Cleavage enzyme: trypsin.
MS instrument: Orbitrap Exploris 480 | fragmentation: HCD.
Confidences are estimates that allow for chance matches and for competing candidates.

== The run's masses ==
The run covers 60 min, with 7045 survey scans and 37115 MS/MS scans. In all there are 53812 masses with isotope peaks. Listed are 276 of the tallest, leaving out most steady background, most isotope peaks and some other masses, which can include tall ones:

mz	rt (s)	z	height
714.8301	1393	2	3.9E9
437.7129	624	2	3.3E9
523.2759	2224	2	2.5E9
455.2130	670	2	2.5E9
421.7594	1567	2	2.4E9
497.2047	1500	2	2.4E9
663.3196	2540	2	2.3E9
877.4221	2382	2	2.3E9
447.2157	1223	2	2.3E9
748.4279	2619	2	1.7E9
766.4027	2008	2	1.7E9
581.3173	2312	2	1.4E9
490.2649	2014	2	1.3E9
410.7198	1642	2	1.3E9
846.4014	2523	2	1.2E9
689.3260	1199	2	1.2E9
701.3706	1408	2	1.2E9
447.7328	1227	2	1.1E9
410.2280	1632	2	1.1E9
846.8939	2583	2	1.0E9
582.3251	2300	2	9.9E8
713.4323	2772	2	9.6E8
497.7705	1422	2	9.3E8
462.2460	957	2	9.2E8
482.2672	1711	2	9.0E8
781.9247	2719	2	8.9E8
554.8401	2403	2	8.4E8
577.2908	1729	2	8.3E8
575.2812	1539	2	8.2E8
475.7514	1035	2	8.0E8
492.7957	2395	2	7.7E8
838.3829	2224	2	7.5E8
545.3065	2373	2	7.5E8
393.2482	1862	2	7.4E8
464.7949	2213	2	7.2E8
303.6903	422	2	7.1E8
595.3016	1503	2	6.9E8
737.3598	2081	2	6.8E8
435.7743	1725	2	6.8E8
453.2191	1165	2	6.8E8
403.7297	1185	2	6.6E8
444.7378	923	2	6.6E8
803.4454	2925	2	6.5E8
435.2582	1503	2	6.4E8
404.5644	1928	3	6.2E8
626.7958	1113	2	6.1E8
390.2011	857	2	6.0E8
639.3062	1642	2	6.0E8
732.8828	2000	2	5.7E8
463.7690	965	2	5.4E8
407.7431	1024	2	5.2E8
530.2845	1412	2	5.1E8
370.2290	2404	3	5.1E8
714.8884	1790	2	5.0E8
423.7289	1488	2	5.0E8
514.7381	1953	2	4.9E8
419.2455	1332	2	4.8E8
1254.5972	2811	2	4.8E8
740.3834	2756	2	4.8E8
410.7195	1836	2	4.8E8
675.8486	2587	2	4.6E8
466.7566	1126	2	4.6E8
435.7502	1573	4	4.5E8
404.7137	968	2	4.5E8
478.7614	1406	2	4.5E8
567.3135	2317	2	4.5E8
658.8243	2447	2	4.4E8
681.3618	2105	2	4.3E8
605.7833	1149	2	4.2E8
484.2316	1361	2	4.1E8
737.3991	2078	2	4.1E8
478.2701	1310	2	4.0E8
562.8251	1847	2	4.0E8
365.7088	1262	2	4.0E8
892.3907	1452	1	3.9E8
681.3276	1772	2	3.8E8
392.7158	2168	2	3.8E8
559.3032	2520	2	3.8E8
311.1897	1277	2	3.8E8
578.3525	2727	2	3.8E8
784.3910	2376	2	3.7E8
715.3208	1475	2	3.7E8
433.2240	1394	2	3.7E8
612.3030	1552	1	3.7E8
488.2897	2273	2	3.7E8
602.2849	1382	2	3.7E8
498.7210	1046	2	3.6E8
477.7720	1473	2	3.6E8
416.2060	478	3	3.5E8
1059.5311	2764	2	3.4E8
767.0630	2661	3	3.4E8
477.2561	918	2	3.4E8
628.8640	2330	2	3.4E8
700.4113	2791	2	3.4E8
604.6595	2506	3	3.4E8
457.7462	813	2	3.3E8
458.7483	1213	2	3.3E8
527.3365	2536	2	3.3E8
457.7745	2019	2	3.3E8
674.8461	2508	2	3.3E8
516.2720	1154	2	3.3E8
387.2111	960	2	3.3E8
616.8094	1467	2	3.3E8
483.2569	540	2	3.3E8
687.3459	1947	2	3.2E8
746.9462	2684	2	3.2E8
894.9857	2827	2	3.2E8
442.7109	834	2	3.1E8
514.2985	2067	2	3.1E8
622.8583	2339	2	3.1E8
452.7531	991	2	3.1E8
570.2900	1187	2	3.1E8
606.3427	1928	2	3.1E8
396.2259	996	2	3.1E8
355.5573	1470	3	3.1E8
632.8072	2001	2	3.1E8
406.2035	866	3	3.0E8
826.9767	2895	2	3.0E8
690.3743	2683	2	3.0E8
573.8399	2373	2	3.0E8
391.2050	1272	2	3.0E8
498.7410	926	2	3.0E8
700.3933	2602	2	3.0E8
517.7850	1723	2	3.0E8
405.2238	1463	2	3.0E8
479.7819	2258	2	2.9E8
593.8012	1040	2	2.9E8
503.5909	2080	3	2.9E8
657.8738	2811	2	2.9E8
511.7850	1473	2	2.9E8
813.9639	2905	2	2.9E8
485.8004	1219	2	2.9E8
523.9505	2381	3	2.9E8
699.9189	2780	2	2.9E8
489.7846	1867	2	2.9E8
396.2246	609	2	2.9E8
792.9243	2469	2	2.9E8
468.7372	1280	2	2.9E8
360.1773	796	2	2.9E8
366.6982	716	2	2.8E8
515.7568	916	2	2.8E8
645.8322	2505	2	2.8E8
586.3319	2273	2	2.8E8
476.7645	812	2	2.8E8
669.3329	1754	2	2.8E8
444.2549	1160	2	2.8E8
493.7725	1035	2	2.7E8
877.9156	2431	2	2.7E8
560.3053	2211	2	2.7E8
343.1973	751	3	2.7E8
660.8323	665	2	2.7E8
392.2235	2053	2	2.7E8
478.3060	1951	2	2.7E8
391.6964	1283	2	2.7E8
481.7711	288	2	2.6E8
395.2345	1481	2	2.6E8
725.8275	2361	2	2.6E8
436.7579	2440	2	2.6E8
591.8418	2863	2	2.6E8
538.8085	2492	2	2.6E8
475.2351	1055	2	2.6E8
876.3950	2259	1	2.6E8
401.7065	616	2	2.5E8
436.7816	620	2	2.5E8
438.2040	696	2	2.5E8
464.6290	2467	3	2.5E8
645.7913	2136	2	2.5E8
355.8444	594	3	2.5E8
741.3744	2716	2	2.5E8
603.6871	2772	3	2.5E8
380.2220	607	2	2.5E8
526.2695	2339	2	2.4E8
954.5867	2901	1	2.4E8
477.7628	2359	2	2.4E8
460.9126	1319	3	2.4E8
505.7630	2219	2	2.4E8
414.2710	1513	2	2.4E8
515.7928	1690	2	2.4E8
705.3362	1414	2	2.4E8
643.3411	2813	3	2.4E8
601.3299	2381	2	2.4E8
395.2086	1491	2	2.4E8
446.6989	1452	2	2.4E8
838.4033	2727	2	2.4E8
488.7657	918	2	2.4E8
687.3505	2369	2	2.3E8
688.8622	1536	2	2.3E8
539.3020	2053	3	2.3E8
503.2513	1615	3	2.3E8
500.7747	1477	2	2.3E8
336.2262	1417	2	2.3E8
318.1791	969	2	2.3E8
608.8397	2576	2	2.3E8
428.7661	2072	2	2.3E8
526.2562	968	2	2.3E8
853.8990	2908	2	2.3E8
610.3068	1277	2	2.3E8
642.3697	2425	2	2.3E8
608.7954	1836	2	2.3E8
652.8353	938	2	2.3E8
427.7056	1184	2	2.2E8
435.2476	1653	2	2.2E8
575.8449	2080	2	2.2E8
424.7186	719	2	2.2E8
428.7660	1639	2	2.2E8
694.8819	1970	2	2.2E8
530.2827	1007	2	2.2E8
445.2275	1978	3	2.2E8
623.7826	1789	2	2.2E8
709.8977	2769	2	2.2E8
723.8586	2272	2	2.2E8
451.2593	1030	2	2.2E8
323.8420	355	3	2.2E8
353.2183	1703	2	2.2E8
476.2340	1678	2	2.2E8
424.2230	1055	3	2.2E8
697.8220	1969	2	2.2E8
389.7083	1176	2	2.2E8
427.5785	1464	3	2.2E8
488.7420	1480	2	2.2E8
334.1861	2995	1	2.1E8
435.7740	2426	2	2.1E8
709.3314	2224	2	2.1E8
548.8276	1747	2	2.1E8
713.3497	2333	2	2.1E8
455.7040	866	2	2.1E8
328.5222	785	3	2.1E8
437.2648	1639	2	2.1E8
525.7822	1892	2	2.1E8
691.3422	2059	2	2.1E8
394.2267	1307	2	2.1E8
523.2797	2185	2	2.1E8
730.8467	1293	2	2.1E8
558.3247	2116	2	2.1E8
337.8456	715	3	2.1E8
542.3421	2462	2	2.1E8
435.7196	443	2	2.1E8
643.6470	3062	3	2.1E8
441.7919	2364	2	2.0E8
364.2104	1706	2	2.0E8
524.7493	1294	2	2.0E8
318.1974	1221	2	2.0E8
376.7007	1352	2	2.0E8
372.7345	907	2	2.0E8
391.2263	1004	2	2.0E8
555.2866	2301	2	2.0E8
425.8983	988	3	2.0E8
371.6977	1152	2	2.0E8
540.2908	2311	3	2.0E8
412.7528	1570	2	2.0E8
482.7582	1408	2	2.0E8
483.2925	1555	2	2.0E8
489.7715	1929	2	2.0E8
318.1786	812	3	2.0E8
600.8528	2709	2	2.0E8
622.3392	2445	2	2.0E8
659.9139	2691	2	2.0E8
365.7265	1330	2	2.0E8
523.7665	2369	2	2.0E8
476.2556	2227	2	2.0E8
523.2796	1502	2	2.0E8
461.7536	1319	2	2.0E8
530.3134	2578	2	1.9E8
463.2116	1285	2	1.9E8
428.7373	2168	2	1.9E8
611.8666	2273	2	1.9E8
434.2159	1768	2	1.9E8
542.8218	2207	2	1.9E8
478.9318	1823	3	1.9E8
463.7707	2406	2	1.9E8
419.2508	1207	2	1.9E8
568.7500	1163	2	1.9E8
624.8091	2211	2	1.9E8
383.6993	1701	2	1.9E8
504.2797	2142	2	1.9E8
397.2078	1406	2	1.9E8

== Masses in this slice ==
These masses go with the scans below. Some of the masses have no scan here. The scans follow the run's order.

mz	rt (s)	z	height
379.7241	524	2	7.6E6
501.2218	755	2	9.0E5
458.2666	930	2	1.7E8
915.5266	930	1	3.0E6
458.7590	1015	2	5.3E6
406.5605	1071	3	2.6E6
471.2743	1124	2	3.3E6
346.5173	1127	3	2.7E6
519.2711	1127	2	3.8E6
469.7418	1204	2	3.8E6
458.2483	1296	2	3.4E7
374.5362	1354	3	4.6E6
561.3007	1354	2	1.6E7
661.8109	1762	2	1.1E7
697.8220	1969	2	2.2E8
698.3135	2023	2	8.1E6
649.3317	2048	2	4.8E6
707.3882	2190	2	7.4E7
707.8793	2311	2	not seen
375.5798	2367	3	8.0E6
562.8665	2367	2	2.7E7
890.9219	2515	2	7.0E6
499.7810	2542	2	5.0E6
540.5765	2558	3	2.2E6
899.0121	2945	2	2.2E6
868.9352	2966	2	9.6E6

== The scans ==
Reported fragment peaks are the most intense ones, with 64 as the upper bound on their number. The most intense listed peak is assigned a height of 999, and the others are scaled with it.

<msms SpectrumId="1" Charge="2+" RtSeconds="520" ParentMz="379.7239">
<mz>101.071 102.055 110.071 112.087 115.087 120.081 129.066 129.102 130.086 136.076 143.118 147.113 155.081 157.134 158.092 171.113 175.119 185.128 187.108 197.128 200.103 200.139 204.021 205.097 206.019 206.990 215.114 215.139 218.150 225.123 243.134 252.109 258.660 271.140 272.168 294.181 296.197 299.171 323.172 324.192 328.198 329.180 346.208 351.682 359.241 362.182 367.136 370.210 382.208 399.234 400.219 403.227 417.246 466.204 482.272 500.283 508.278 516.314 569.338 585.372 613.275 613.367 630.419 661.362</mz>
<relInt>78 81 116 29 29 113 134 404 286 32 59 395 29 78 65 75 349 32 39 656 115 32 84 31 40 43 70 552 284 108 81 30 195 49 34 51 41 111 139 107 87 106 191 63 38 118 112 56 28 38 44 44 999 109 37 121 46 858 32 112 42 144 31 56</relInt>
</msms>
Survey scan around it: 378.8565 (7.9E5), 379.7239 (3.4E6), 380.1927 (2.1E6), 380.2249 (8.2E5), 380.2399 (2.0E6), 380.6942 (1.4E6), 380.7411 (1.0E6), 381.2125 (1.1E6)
Potential peptides:
* EIVAQAK (confident, 98%)
Matched peaks: imm. Q (101.071); a1 (102.055); y1-H2O (129.102); y1-NH3 (130.086); int(VA-CO) (143.118); y1 (147.113); int(VA) (171.113); int(AQ) (200.103); y2-H2O (200.139); a2 (215.139); y2 (218.150); b2-H2O (225.123); b2 (243.134); y5++ (258.660); int(AQA) (271.140); int(VAQ) (299.171); b3-H2O (324.192); y3-H2O (328.198); y3-NH3 (329.180); y3 (346.208); int(VAQA) (370.210); y4-H2O (399.234); y4-NH3 (400.219); y4 (417.246); y5 (516.314)
Another precursor seems to contribute: GGHDVFK/2 at m/z 380.19, with b3 (252.109); y2 (294.181); b4 (367.136); b5 (466.204); y4 (508.278); b6 (613.275)

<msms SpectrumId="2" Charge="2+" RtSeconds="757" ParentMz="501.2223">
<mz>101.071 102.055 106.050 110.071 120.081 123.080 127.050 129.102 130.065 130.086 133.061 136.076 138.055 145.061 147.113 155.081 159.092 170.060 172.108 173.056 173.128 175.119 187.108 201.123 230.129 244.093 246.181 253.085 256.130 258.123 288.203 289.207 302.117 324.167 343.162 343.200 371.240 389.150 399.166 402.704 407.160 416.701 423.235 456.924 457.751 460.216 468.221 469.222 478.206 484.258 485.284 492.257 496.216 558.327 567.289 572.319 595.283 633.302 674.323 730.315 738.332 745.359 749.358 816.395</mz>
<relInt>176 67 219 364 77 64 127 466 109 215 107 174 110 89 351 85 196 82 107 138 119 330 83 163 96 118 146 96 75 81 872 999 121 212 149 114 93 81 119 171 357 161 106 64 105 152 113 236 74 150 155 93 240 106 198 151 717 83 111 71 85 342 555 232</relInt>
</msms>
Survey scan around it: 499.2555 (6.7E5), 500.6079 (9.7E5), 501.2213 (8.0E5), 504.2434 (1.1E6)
Potential peptides:
* GDVSHVPGM(+15.99)S (confident, 99%)
Matched peaks: y1 (106.050); imm. H (110.071); a2 (145.061); b2 (173.056); y2 (253.085); int(PGM(+15.99)) (302.117); int(VSH) (324.167); y4-CH4SO (343.162); y4-H2O (389.150); y4 (407.160); int(VSHV) (423.235); a5 (468.221); p-CH4SO++ (469.222); b5-H2O (478.206); b5 (496.216); a6 (567.289); b6 (595.283); b7-H2O (674.323); y7 (730.315); b8 (749.358)

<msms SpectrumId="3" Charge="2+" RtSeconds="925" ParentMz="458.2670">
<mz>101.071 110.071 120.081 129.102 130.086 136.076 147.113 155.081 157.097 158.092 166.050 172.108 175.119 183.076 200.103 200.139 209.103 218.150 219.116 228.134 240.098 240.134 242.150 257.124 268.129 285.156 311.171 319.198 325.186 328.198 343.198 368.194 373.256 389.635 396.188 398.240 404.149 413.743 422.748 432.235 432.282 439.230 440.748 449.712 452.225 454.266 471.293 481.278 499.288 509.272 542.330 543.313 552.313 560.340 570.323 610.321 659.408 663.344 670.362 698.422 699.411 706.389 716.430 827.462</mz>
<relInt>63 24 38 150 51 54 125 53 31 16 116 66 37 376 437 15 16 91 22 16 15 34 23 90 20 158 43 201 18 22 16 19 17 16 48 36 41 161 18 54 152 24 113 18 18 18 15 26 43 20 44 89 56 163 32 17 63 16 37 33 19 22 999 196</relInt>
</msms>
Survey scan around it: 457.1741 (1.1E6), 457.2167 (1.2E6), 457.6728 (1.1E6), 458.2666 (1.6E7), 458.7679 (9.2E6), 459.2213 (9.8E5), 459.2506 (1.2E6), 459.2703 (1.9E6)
Potential peptides:
* AQGVQLTAK (confident, 99%)
Matched peaks: imm. Q (101.071); y1-H2O (129.102); y1-NH3 (130.086); y1 (147.113); int(GV) (157.097); a2 (172.108); b2-NH3 (183.076); b2 (200.103); y2-H2O (200.139); y2 (218.150); int(VQ) (228.134); b3-NH3 (240.098); int(QL) (242.150); b3 (257.124); int(QGV) (285.156); y3 (319.198); int(QLT-H2O) (325.186); int(QLT) (343.198); int(GVQL) (398.240); y8-H2O++ (413.743); y8++ (422.748); y4 (432.282); y5-H2O (542.330); y5-NH3 (543.313); y5 (560.340); y6 (659.408); y7-H2O (698.422); y7 (716.430); y8-NH3 (827.462)

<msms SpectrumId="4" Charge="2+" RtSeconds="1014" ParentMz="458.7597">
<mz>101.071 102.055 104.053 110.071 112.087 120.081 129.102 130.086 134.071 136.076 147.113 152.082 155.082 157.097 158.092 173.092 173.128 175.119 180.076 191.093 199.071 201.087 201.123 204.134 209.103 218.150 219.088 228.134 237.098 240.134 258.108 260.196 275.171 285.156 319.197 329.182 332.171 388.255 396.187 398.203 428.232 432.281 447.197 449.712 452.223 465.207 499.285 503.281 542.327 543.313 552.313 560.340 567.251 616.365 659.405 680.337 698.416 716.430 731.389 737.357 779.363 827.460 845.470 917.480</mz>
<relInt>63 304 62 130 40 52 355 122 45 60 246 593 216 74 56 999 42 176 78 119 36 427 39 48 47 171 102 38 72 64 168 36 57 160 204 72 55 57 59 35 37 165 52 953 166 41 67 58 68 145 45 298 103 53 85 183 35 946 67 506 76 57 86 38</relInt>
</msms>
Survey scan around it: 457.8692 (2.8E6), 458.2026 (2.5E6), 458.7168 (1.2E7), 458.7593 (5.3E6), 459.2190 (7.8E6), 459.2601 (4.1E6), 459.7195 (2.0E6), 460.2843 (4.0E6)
Compared with scan 3, this peptide measures about 0.99 Da heavier. The peaks in common include scan 3's y1, y2, y3, y4, y5, y6 and y7. Moved by the same mass: that scan's b2 to 201.087, b3 to 258.108.
Potential peptides:
* AQ(+0.98)GVQLTAK (confident, 99%)
Matched peaks: imm. Q (101.071); y1-H2O (129.102); y1-NH3 (130.086); y1 (147.113); int(GV) (157.097); a2 (173.092); b2 (201.087); y2-NH3 (201.123); y2 (218.150); int(VQ) (228.134); b3 (258.108); int(GVQ) (285.156); y3 (319.197); y4 (432.281); y5-H2O (542.327); y5-NH3 (543.313); y5 (560.340); y6 (659.405); y7-H2O (698.416); y7 (716.430); y8-H2O (827.460); y8 (845.470)

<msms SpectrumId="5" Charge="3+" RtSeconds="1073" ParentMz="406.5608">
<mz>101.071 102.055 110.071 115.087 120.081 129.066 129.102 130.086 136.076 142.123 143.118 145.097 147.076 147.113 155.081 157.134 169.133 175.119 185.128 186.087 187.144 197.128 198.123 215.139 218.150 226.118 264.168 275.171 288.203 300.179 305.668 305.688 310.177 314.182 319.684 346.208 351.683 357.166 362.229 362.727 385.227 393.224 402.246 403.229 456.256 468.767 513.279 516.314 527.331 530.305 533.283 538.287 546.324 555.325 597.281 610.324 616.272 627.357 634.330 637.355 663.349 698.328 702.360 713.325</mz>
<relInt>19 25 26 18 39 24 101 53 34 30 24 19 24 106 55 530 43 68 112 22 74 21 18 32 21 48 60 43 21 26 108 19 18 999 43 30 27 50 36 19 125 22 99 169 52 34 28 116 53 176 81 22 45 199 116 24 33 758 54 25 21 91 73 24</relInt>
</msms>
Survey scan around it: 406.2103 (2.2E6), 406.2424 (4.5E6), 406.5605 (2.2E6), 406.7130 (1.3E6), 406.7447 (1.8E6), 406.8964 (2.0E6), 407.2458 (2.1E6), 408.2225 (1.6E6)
Potential peptides:
* IREGVM(+15.99)IGAGAK (confident, 99%)
Matched peaks: imm. E (102.055); y1-H2O (129.102); y1-NH3 (130.086); y1 (147.113); y2 (218.150); y3 (275.171); y4 (346.208); b6++ (351.683); p-CH4SO+++ (385.227); y5 (403.229); b4 (456.256); y6 (516.314); a5 (527.331); b5 (555.325); y7 (663.349); b6 (702.360)

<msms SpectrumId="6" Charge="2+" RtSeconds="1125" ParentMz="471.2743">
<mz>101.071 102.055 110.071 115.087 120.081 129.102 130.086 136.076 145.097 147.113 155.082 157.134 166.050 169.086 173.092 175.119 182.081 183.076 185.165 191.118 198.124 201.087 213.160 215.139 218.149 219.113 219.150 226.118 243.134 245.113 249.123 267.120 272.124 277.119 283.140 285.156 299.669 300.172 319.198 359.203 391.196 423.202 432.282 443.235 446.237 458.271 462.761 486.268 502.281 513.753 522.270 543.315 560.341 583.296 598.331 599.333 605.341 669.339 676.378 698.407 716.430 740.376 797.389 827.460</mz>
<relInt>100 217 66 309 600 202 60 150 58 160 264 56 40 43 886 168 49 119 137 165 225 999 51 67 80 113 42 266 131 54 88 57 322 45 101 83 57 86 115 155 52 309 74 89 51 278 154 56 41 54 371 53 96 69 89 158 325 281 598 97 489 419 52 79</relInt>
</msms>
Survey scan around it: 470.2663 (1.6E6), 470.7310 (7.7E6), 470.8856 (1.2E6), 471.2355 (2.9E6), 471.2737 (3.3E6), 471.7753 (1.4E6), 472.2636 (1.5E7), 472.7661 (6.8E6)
Compared with scan 3, this peptide measures about 26.01 Da heavier. The peaks in common include that scan's y1, y2, y3, y4, y5 and y7. Shifted by that mass: scan 3's b2 to 226.118, b3 to 283.140.
Potential peptides:
* (+26.02)-AQGVQLTAK (fairly confident, 85%)
Matched peaks: imm. Q (101.071); y1-H2O (129.102); y1-NH3 (130.086); y1 (147.113); a2 (198.124); y2 (218.149); b2 (226.118); b3 (283.140); int(QGV) (285.156); y3 (319.198); y4 (432.282); p-NH3++ (462.761); y5-NH3 (543.315); y5 (560.341); b6-H2O (605.341); y7 (716.430); y8-NH3 (827.460)

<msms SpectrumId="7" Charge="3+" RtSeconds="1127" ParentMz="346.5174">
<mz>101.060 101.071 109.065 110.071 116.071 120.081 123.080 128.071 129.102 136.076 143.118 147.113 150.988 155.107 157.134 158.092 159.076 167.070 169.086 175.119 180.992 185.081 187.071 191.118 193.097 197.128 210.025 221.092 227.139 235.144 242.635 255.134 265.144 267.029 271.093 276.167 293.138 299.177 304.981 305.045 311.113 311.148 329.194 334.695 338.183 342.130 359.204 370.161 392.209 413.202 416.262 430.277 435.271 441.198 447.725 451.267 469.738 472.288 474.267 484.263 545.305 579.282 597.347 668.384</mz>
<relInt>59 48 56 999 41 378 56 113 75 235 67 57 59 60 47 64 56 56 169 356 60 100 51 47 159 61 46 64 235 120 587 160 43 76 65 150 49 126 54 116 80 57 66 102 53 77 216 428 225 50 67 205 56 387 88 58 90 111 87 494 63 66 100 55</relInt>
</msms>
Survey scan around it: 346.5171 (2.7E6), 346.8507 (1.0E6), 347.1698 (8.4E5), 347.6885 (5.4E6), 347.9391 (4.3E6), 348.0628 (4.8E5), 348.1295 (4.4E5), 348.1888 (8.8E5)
Potential peptides:
* (+26.02)-VEDALHATR (fairly confident, 85%)
Matched peaks: imm. H (110.071); y1-NH3 (158.092); int(DA-CO) (159.076); y1 (175.119); int(DA) (187.071); a2 (227.139); y4++ (242.635); b2 (255.134); y2 (276.167); y5++ (299.177); y3-H2O (329.194); y6++ (334.695); b3 (370.161); y7++ (392.209); a4 (413.202); b4 (441.198); y8-H2O++ (447.725); y4 (484.263); y5 (597.347); y6 (668.384)

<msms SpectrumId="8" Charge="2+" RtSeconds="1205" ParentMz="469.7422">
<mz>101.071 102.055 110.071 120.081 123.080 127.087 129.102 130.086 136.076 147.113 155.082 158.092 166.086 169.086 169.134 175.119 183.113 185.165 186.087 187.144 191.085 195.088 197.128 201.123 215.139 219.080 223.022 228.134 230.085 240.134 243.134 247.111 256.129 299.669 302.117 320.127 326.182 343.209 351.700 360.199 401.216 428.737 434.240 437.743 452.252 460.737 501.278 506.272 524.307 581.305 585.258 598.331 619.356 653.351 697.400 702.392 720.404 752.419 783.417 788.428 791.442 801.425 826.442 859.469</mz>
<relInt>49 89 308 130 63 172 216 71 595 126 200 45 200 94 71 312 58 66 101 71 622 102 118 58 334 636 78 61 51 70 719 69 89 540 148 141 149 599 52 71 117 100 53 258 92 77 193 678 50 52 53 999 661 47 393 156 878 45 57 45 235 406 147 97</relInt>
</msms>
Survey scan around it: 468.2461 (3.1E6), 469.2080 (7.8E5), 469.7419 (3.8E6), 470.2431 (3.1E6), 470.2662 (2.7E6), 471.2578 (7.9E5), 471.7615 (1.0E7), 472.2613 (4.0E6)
Potential peptides:
* M(+15.99)ATLYPAR (confident, 99%)
Matched peaks: imm. Y (136.076); b2-CH4SO (155.082); y1-NH3 (158.092); y1 (175.119); int(TL-CO) (187.144); a2 (191.085); int(TL-H2O) (197.128); int(TL) (215.139); b2 (219.080); b3-CH4SO (256.129); b3-H2O (302.117); b3 (320.127); y3-NH3 (326.182); y3 (343.209); y6-H2O++ (351.700); p-CH4SO++ (437.743); p-H2O++ (460.737); y4 (506.272); y5 (619.356); y6-H2O (702.392); y6 (720.404); y7 (791.442)

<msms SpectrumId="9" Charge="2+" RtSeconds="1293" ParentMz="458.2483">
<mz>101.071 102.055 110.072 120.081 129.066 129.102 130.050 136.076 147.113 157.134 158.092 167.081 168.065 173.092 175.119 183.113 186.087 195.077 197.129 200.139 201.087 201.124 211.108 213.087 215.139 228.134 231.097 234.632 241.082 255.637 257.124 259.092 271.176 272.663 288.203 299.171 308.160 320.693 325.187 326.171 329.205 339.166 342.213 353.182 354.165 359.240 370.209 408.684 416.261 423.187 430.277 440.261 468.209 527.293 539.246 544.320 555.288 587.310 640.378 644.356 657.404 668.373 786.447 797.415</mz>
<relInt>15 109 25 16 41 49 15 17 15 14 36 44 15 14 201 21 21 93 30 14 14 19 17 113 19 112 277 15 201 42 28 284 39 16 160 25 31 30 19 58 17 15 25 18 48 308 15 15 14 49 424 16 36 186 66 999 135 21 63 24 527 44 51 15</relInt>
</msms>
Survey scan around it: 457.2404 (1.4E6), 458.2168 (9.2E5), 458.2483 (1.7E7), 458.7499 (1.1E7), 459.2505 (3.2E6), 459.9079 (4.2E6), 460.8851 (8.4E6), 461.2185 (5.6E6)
Potential peptides:
* EEINAALR (confident, 99%)
Matched peaks: a1 (102.055); y1-NH3 (158.092); y1 (175.119); int(NA) (186.087); int(IN-CO) (200.139); int(IN) (228.134); a2 (231.097); b2-H2O (241.082); int(NAA) (257.124); b2 (259.092); y2-NH3 (271.176); y5++ (272.663); y2 (288.203); int(INA) (299.171); y6-NH3++ (320.693); y6++ (329.205); y3-NH3 (342.213); b3-H2O (354.165); y3 (359.240); int(INAA) (370.209); y4 (430.277); b4-H2O (468.209); y5-NH3 (527.293); b5-H2O (539.246); y5 (544.320); y6-NH3 (640.378); y6 (657.404); y7 (786.447)

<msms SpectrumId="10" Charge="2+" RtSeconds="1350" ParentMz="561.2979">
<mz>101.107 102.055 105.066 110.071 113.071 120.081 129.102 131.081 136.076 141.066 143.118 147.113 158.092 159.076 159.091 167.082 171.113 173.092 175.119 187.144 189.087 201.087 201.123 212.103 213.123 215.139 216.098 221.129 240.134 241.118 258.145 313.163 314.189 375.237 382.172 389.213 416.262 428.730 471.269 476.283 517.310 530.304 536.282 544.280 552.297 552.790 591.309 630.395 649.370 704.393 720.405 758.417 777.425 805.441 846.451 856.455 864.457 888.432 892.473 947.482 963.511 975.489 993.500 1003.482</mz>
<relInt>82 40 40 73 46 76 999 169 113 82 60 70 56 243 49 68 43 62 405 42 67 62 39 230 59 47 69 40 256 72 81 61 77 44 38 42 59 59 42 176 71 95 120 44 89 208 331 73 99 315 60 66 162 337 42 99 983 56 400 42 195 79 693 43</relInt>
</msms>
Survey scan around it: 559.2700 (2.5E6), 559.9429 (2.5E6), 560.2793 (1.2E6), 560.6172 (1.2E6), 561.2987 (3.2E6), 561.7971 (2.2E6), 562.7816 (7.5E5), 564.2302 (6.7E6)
Potential peptides:
* KESGALFVDR (confident, 99%)
Matched peaks: a1 (101.107); imm. E (102.055); imm. F (120.081); y1-NH3 (158.092); y1 (175.119); int(SGA) (216.098); b2-H2O (240.134); b2-NH3 (241.118); b2 (258.145); y3 (389.213); y4 (536.282); p-H2O++ (552.297); p-NH3++ (552.790); y5 (649.370); y6 (720.405); y7 (777.425); y8-H2O (846.451); y8 (864.457); b9 (947.482); y9-H2O (975.489); y9 (993.500)

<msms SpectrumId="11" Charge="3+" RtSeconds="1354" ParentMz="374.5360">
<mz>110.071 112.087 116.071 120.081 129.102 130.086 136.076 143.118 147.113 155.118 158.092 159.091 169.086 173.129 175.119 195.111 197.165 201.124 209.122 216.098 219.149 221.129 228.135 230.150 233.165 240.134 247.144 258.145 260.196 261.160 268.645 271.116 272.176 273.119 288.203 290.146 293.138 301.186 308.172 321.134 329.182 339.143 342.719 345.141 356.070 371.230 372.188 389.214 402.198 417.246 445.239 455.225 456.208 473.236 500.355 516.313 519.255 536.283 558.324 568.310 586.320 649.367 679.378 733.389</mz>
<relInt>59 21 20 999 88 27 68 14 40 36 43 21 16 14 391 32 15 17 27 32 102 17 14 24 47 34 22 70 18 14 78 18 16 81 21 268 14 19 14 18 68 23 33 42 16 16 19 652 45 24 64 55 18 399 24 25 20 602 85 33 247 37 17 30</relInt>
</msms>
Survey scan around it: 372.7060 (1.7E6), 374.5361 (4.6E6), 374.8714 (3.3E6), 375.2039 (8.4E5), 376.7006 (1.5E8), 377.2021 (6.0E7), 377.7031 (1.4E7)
The same neutral mass as scan 10, at another charge and at about the same time. Shared peaks include scan 10's b2, y1, y3, y4 and y5.
Potential peptides:
* KESGALFVDR (confident, 99%)
Matched peaks: imm. R-NH3 (112.087); imm. F (120.081); y1-NH3 (158.092); y1 (175.119); y3++ (195.111); int(SGA) (216.098); int(FV-CO) (219.149); a2 (230.150); int(LF-CO) (233.165); b2-H2O (240.134); int(FV) (247.144); b2 (258.145); int(LF) (261.160); y4++ (268.645); y2-NH3 (273.119); y2 (290.146); int(SGAL) (329.182); int(ESGA) (345.141); y3-NH3 (372.188); y3 (389.214); b4 (402.198); a5 (445.239); b5-H2O (455.225); b5-NH3 (456.208); b5 (473.236); y4-NH3 (519.255); y4 (536.283); a6 (558.324); b6-H2O (568.310); b6 (586.320); y5 (649.367); b7 (733.389)

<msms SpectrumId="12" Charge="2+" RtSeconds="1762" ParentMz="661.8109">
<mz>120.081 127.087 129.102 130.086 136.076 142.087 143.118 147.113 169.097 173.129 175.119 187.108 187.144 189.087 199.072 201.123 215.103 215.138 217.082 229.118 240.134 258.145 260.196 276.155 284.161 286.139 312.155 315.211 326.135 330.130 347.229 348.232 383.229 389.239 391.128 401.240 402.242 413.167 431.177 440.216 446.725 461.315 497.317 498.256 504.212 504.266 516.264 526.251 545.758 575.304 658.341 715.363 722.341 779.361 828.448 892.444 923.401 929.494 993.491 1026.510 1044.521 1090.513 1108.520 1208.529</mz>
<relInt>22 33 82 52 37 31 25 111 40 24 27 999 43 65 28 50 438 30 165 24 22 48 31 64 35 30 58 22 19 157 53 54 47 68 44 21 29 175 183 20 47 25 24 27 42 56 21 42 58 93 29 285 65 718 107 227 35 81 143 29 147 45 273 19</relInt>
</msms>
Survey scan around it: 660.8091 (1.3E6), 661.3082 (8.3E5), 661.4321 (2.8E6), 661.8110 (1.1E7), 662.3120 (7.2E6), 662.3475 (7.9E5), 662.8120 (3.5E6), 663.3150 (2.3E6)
Potential peptides:
* DVDTLGM(+15.99)ADIEK (confident, 99%)
Matched peaks: y1-H2O (129.102); y1-NH3 (130.086); y1 (147.113); a2 (187.108); int(TL-CO) (187.144); int(DT-CO) (189.087); int(DT-H2O) (199.072); int(DI-CO) (201.123); b2 (215.103); int(TL) (215.138); int(DT) (217.082); int(DI) (229.118); y2-H2O (258.145); y2 (276.155); b3 (330.130); y3 (389.239); int(GM(+15.99)AD) (391.128); b4-H2O (413.167); b4 (431.177); y8++ (446.725); y4 (504.266); b5-H2O (526.251); y10-H2O++ (545.758); y5 (575.304); y6-CH4SO (658.341); y7-CH4SO (715.363); y6 (722.341); y7 (779.361); y8-CH4SO (828.448); y8 (892.444); y9-CH4SO (929.494); y9 (993.491); y10-CH4SO (1044.521); y10-H2O (1090.513); y10 (1108.520)

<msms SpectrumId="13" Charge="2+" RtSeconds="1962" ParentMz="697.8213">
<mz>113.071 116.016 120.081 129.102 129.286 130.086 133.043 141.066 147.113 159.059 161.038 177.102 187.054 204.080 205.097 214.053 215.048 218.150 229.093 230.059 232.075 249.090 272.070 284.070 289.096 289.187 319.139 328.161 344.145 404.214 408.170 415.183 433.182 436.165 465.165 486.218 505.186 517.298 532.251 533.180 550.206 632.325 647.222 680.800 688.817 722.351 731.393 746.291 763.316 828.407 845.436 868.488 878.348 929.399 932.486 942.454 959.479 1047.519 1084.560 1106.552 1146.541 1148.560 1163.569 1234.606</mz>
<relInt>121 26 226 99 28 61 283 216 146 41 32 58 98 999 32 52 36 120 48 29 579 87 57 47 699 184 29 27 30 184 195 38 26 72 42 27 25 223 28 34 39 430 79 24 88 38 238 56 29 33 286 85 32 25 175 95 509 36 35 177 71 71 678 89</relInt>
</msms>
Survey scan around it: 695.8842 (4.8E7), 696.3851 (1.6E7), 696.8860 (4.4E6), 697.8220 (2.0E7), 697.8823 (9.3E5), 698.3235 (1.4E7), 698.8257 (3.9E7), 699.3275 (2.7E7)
Potential peptides:
* C(+57.02)AGFNNVDLDAAK (confident, 99%)
Matched peaks: imm. F (120.081); y1-H2O (129.102); y1-NH3 (130.086); a1 (133.043); y1 (147.113); int(GF-CO) (177.102); a2 (204.080); int(GF) (205.097); y2 (218.150); int(NN) (229.093); b2 (232.075); b3 (289.096); y3 (289.187); int(GFN) (319.139); int(NNV) (328.161); int(DLD) (344.145); y4 (404.214); a4 (408.170); int(DLDA) (415.183); int(GFNN) (433.182); b4 (436.165); y5 (517.298); b5-NH3 (533.180); b5 (550.206); y6 (632.325); b6-NH3 (647.222); p-H2O++ (688.817); y7 (731.393); b7-NH3 (746.291); b7 (763.316); y8-NH3 (828.407); y8 (845.436); b8 (878.348); y9-NH3 (942.454); y9 (959.479); y10 (1106.552); y11-NH3 (1146.541); y11 (1163.569); y12 (1234.606)

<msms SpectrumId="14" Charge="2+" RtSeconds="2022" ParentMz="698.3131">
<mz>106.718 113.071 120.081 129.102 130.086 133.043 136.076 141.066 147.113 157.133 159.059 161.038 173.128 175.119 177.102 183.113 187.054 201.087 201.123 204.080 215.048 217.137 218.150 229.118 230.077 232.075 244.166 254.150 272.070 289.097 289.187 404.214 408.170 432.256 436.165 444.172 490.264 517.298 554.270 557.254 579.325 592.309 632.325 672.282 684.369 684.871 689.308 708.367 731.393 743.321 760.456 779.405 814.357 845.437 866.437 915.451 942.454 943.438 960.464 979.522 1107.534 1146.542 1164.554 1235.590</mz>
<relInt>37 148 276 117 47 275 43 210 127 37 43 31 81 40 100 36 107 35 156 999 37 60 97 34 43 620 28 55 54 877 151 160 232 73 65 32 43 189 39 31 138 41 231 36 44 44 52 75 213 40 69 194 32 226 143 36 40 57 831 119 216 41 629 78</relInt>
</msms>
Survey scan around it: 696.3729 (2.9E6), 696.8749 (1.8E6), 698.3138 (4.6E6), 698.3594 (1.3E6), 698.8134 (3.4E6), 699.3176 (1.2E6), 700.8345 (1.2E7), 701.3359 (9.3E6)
Compared with scan 13, this peptide measures about 0.98 Da heavier. The peaks in common include scan 13's y1, y2, y3, y4, y5, y6, y7 and y8. Shifted by that mass: that scan's y9 to 960.464, y10 to 1107.534, y11 to 1164.554, y12 to 1235.590.
Potential peptides:
* C(+57.02)AGFN(+0.98)NVDLDAAK (confident, 98%)
Matched peaks: imm. F (120.081); y1-H2O (129.102); y1-NH3 (130.086); a1 (133.043); y1 (147.113); y2-NH3 (201.123); a2 (204.080); y2 (218.150); int(DL) (229.118); int(N(+0.98)N) (230.077); b2 (232.075); b3 (289.097); y3 (289.187); y4 (404.214); a4 (408.170); b4 (436.165); int(N(+0.98)NVD) (444.172); y5 (517.298); y10++ (554.270); y6 (632.325); p-H2O++ (689.308); y7 (731.393); y8 (845.437); y9-H2O (942.454); y9-NH3 (943.438); y9 (960.464); y10 (1107.534); y11-H2O (1146.542); y11 (1164.554); y12 (1235.590)

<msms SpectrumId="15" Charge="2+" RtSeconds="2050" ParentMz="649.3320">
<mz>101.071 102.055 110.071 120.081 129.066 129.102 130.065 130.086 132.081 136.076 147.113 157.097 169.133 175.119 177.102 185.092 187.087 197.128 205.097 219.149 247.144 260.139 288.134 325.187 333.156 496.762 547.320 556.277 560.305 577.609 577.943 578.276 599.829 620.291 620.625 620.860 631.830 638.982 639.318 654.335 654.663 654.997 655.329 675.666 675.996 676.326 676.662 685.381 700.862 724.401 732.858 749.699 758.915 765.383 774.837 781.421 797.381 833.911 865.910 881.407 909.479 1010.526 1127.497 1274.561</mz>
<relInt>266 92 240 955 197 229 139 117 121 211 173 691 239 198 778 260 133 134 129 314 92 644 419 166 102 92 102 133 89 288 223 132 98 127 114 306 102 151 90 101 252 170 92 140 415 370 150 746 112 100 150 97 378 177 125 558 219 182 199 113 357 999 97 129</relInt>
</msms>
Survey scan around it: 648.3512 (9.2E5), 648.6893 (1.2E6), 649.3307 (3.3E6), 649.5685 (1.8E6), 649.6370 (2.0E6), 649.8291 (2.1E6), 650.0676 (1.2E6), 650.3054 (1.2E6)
Potential peptides:
* TWTQGTTFVTR (confident, 99%)
Matched peaks: imm. Q (101.071); imm. F (120.081); y1 (175.119); a2 (260.139); b2 (288.134); y9-H2O++ (496.762); y6 (724.401); y7 (781.421); y8 (909.479); y9 (1010.526)

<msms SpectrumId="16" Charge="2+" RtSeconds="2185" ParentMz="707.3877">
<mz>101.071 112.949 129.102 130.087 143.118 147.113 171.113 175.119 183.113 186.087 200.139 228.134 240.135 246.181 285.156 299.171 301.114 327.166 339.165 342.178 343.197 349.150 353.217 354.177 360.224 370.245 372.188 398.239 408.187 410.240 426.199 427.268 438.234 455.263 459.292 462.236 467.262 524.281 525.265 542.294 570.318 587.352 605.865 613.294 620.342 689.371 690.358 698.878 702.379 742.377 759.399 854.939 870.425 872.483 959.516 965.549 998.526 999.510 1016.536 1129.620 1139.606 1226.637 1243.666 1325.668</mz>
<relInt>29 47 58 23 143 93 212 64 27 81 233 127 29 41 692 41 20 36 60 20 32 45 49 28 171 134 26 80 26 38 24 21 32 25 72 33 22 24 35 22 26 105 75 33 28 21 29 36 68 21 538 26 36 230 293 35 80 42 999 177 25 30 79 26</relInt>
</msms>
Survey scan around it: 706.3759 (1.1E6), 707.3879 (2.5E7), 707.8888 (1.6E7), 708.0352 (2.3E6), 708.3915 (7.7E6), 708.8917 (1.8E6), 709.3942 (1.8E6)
Potential peptides:
* VANLGSLGDQVNVK (confident, 99%)
Matched peaks: imm. Q (101.071); y1-H2O (129.102); y1-NH3 (130.087); a2 (143.118); y1 (147.113); b2 (171.113); int(AN) (186.087); int(NL-CO) (200.139); int(NL) (228.134); y2 (246.181); b3 (285.156); int(ANL) (299.171); int(GDQ) (301.114); int(QVN) (342.178); y3-NH3 (343.197); y3 (360.224); a4 (370.245); int(NLGS) (372.188); b4 (398.239); a5 (427.268); b5-NH3 (438.234); b5 (455.263); y4 (459.292); b6-H2O (524.281); b6-NH3 (525.265); b6 (542.294); y5 (587.352); p-NH3++ (698.878); y6 (702.379); y7-NH3 (742.377); y7 (759.399); y8 (872.483); y9 (959.516); y10-H2O (998.526); y10-NH3 (999.510); y10 (1016.536); y11 (1129.620); y12-NH3 (1226.637); y12 (1243.666)

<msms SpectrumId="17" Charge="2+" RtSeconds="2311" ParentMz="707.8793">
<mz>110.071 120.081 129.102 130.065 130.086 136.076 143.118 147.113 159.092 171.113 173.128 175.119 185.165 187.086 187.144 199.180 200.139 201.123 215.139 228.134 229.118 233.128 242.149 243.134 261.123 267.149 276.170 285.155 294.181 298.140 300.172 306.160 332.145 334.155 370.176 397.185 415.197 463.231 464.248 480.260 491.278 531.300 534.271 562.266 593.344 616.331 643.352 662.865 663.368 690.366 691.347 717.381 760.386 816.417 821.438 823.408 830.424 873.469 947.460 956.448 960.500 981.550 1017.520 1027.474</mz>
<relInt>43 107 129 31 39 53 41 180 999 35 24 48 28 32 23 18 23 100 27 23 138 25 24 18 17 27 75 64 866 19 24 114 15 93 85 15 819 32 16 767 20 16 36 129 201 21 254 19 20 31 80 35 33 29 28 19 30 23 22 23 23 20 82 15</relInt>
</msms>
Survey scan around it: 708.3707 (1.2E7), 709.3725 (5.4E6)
Potential peptides:
* VANLGSLGDQ(+0.98)VNVK (tentative, 50%)
* VANLGSLGDQVN(+0.98)VK (doubtful, 30%)
Matched peaks for the leading candidate: y1-H2O (129.102); y1-NH3 (130.086); a2 (143.118); y1 (147.113); b2 (171.113); b3 (285.155); y7 (760.386); y8 (873.469); y9 (960.500); y10 (1017.520)

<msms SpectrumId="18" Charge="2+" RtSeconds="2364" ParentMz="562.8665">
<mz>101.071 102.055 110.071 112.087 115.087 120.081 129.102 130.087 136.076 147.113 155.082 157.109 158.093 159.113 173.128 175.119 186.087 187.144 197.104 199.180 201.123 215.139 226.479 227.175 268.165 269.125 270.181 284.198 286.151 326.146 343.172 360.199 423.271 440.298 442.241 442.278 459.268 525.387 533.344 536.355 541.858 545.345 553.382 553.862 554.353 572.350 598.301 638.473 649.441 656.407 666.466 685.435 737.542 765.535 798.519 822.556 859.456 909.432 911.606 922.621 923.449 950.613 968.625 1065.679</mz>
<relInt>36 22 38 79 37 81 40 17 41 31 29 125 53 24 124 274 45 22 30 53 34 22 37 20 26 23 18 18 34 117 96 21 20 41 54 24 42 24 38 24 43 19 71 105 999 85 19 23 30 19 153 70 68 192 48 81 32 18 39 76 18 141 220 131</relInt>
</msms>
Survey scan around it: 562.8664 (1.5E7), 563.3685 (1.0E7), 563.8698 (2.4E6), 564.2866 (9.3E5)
Potential peptides:
* RGLLILVGQR (confident, 99%)
Matched peaks: imm. Q (101.071); imm. R-NH3 (112.087); y1-H2O (157.109); y1-NH3 (158.093); y1 (175.119); int(GQ) (186.087); b2-NH3 (197.104); int(LL-CO) (199.180); int(LL) (227.175); int(LVG) (270.181); int(GLL) (284.198); y2-NH3 (286.151); y3-NH3 (343.172); y3 (360.199); b4-NH3 (423.271); b4 (440.298); y4-NH3 (442.241); y4 (459.268); a5 (525.387); b5-NH3 (536.355); b5 (553.382); p-H2O++ (553.862); p-NH3++ (554.353); y5 (572.350); a6 (638.473); b6-NH3 (649.441); b6 (666.466); y6 (685.435); a7 (737.542); b7 (765.535); y7 (798.519); b8 (822.556); y8 (911.606); a9 (922.621); b9 (950.613); y9 (968.625)

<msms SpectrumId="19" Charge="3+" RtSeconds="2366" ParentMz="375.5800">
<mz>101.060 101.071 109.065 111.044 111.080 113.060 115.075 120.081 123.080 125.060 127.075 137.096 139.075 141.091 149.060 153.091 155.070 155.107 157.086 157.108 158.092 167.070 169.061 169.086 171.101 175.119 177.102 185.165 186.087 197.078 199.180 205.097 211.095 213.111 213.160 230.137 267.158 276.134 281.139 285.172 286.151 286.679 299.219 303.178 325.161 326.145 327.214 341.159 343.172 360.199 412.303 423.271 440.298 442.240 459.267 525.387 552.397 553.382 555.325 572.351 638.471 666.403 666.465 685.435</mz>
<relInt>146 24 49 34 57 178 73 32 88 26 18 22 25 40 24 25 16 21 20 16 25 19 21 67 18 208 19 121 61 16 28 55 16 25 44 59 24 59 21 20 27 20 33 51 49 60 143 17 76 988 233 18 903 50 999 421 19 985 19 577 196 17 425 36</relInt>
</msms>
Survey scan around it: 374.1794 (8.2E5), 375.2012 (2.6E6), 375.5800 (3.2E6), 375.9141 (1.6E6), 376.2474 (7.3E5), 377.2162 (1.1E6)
The same neutral mass as scan 18, at another charge and at about the same time. The peaks in common include scan 18's b4, b5, b6, y1, y3, y4, y5 and y6.
Potential peptides:
* RGLLILVGQR (confident, 99%)
Matched peaks: imm. Q (101.071); b3-H2O++ (155.107); y1-H2O (157.108); y1-NH3 (158.092); y1 (175.119); int(LV-CO) (185.165); int(GQ) (186.087); int(LV) (213.160); y4++ (230.137); y2-NH3 (286.151); y5++ (286.679); a3 (299.219); y2 (303.178); b3 (327.214); y3-NH3 (343.172); y3 (360.199); a4 (412.303); b4-NH3 (423.271); b4 (440.298); y4-NH3 (442.240); y4 (459.267); a5 (525.387); b5 (553.382); y5-NH3 (555.325); y5 (572.351); a6 (638.471); b6 (666.465); y6 (685.435)

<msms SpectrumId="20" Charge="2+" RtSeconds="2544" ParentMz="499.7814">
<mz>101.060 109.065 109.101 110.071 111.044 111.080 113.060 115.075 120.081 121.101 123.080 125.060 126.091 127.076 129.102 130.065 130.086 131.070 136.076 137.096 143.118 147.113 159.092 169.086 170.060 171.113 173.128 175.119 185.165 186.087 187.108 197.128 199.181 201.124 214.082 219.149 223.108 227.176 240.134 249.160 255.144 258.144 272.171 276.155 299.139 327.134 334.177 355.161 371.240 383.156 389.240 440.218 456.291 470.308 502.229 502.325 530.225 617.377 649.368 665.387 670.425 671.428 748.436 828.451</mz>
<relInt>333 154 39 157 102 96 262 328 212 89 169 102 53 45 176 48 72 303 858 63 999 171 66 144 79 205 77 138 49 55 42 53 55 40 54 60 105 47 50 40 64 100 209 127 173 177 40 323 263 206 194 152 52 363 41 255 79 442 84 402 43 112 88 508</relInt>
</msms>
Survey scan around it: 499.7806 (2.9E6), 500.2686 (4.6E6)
Potential peptides:
* GLYYLLEK (confident, 99%)
Matched peaks: y1-H2O (129.102); y1-NH3 (130.086); imm. Y (136.076); a2 (143.118); y1 (147.113); b2 (171.113); y2-H2O (258.144); y2 (276.155); b3 (334.177); y3 (389.240); int(LYY) (440.218); y4 (502.325); y5 (665.387); y6 (828.451)

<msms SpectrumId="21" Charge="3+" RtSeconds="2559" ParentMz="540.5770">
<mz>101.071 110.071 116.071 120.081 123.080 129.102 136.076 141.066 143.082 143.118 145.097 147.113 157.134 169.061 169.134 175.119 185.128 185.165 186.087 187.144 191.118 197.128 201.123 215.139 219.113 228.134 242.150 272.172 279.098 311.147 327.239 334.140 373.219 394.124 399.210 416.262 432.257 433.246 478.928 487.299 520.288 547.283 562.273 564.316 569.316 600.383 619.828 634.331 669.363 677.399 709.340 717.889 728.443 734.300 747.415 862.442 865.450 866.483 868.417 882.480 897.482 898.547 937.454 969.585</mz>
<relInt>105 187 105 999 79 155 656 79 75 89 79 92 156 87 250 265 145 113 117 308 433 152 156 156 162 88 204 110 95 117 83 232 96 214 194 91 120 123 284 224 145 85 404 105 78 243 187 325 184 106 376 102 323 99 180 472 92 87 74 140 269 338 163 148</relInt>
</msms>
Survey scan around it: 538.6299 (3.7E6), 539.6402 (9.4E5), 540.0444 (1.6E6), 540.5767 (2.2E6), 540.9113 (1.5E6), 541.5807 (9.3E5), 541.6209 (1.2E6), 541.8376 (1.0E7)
Potential peptides:
* M(+15.99)GTDYVDIFYSHR (fairly confident, 90%)
Matched peaks: imm. H (110.071); imm. F (120.081); imm. Y (136.076); b2-CH4SO (141.066); y1 (175.119); y3 (399.210); y4 (562.273); y5 (709.340); b7-CH4SO (734.300); y7 (937.454)

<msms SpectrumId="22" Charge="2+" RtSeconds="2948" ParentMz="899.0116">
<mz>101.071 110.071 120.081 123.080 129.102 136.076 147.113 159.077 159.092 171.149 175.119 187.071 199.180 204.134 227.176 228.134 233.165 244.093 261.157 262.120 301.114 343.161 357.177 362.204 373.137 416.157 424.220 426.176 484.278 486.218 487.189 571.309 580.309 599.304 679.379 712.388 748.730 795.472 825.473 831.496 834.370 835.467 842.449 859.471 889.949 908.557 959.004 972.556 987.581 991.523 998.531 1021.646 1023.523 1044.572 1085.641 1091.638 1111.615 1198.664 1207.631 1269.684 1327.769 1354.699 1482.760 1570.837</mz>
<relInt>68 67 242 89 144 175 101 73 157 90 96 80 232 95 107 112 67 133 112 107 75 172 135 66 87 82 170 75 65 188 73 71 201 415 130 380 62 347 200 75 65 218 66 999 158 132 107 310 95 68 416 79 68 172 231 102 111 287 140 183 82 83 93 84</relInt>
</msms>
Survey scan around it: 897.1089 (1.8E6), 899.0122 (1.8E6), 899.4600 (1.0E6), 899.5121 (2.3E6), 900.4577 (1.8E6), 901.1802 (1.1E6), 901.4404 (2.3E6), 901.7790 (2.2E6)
Potential peptides:
* IIDGAELLIPM(+15.99)AGLINK (confident, 99%)
Matched peaks: y1-H2O (129.102); y1 (147.113); a2 (199.180); b2 (227.176); int(DGA) (244.093); y2 (261.157); int(IDGA) (357.177); int(DGAE) (373.137); a6 (571.309); b6 (599.304); b7 (712.388); y8-CH4SO (795.472); b8 (825.473); y8-NH3 (842.449); y8 (859.471); y9-CH4SO (908.557); y9 (972.556); y10-CH4SO (1021.646); y10 (1085.641); y12 (1327.769)
Another precursor seems to contribute: INDWASIYGVVGVGYGK/2 at m/z 899.46, with y2 (204.134); b2 (228.134); b3 (343.161); y4 (424.220); y6 (580.309); y7 (679.379); y9 (835.467); y10 (998.531); y11 (1111.615); y13 (1269.684)

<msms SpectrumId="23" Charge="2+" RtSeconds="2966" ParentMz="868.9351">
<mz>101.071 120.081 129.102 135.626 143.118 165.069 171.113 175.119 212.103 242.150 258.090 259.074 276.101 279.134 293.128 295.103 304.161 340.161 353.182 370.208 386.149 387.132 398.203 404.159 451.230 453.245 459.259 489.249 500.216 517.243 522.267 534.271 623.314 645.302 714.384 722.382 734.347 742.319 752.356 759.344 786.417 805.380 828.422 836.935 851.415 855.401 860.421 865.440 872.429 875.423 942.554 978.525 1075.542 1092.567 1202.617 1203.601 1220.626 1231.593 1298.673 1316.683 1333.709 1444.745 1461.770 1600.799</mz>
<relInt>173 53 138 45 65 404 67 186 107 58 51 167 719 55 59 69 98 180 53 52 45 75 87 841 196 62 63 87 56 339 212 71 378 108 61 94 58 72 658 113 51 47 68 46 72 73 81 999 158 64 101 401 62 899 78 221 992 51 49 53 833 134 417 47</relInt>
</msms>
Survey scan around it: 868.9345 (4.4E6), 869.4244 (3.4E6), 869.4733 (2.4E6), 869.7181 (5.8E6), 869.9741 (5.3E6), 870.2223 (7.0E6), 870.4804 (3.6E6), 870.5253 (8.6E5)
Potential peptides:
* M(+15.99)QQLQNIIETAFER (confident, 99%)
Matched peaks: imm. Q (101.071); imm. F (120.081); y1 (175.119); b2-CH4SO (212.103); int(QL) (242.150); b2-H2O (258.090); b2-NH3 (259.074); b2 (276.101); y2 (304.161); b3-CH4SO (340.161); int(QQL) (370.208); b3-H2O (386.149); b3-NH3 (387.132); b3 (404.159); y3 (451.230); b4-CH4SO (453.245); a4 (489.249); b4-NH3 (500.216); b4 (517.243); y4 (522.267); y5 (623.314); b5 (645.302); y12-H2O++ (722.382); y6-H2O (734.347); b6-NH3 (742.319); y6 (752.356); b6 (759.344); y13-H2O++ (786.417); p-CH4SO++ (836.935); b7-NH3 (855.401); p-NH3++ (860.421); y7 (865.440); b7 (872.429); y8 (978.525); y9-NH3 (1075.542); y9 (1092.567); y10-H2O (1202.617); y10-NH3 (1203.601); y10 (1220.626); y11-NH3 (1316.683); y11 (1333.709); y12-NH3 (1444.745); y12 (1461.770)

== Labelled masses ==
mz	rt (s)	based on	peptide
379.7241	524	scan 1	EIVAQAK
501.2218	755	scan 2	GDVSHVPGM(+15.99)S
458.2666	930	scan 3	AQGVQLTAK
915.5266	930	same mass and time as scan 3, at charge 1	AQGVQLTAK
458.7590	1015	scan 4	AQ(+0.98)GVQLTAK
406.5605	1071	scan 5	IREGVM(+15.99)IGAGAK
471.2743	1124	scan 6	(+26.02)-AQGVQLTAK
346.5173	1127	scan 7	(+26.02)-VEDALHATR
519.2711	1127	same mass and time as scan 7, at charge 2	(+26.02)-VEDALHATR
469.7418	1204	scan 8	M(+15.99)ATLYPAR
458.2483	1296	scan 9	EEINAALR
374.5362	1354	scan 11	KESGALFVDR
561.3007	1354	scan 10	KESGALFVDR
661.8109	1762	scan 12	DVDTLGM(+15.99)ADIEK
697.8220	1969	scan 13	C(+57.02)AGFNNVDLDAAK
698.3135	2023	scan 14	C(+57.02)AGFN(+0.98)NVDLDAAK
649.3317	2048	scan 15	TWTQGTTFVTR
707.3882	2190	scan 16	VANLGSLGDQVNVK
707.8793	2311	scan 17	VANLGSLGDQ(+0.98)VNVK (only a guess)
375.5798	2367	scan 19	RGLLILVGQR
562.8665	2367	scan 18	RGLLILVGQR
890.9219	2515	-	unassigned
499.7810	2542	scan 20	GLYYLLEK
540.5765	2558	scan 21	M(+15.99)GTDYVDIFYSHR
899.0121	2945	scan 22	IIDGAELLIPM(+15.99)AGLINK
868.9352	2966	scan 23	M(+15.99)QQLQNIIETAFER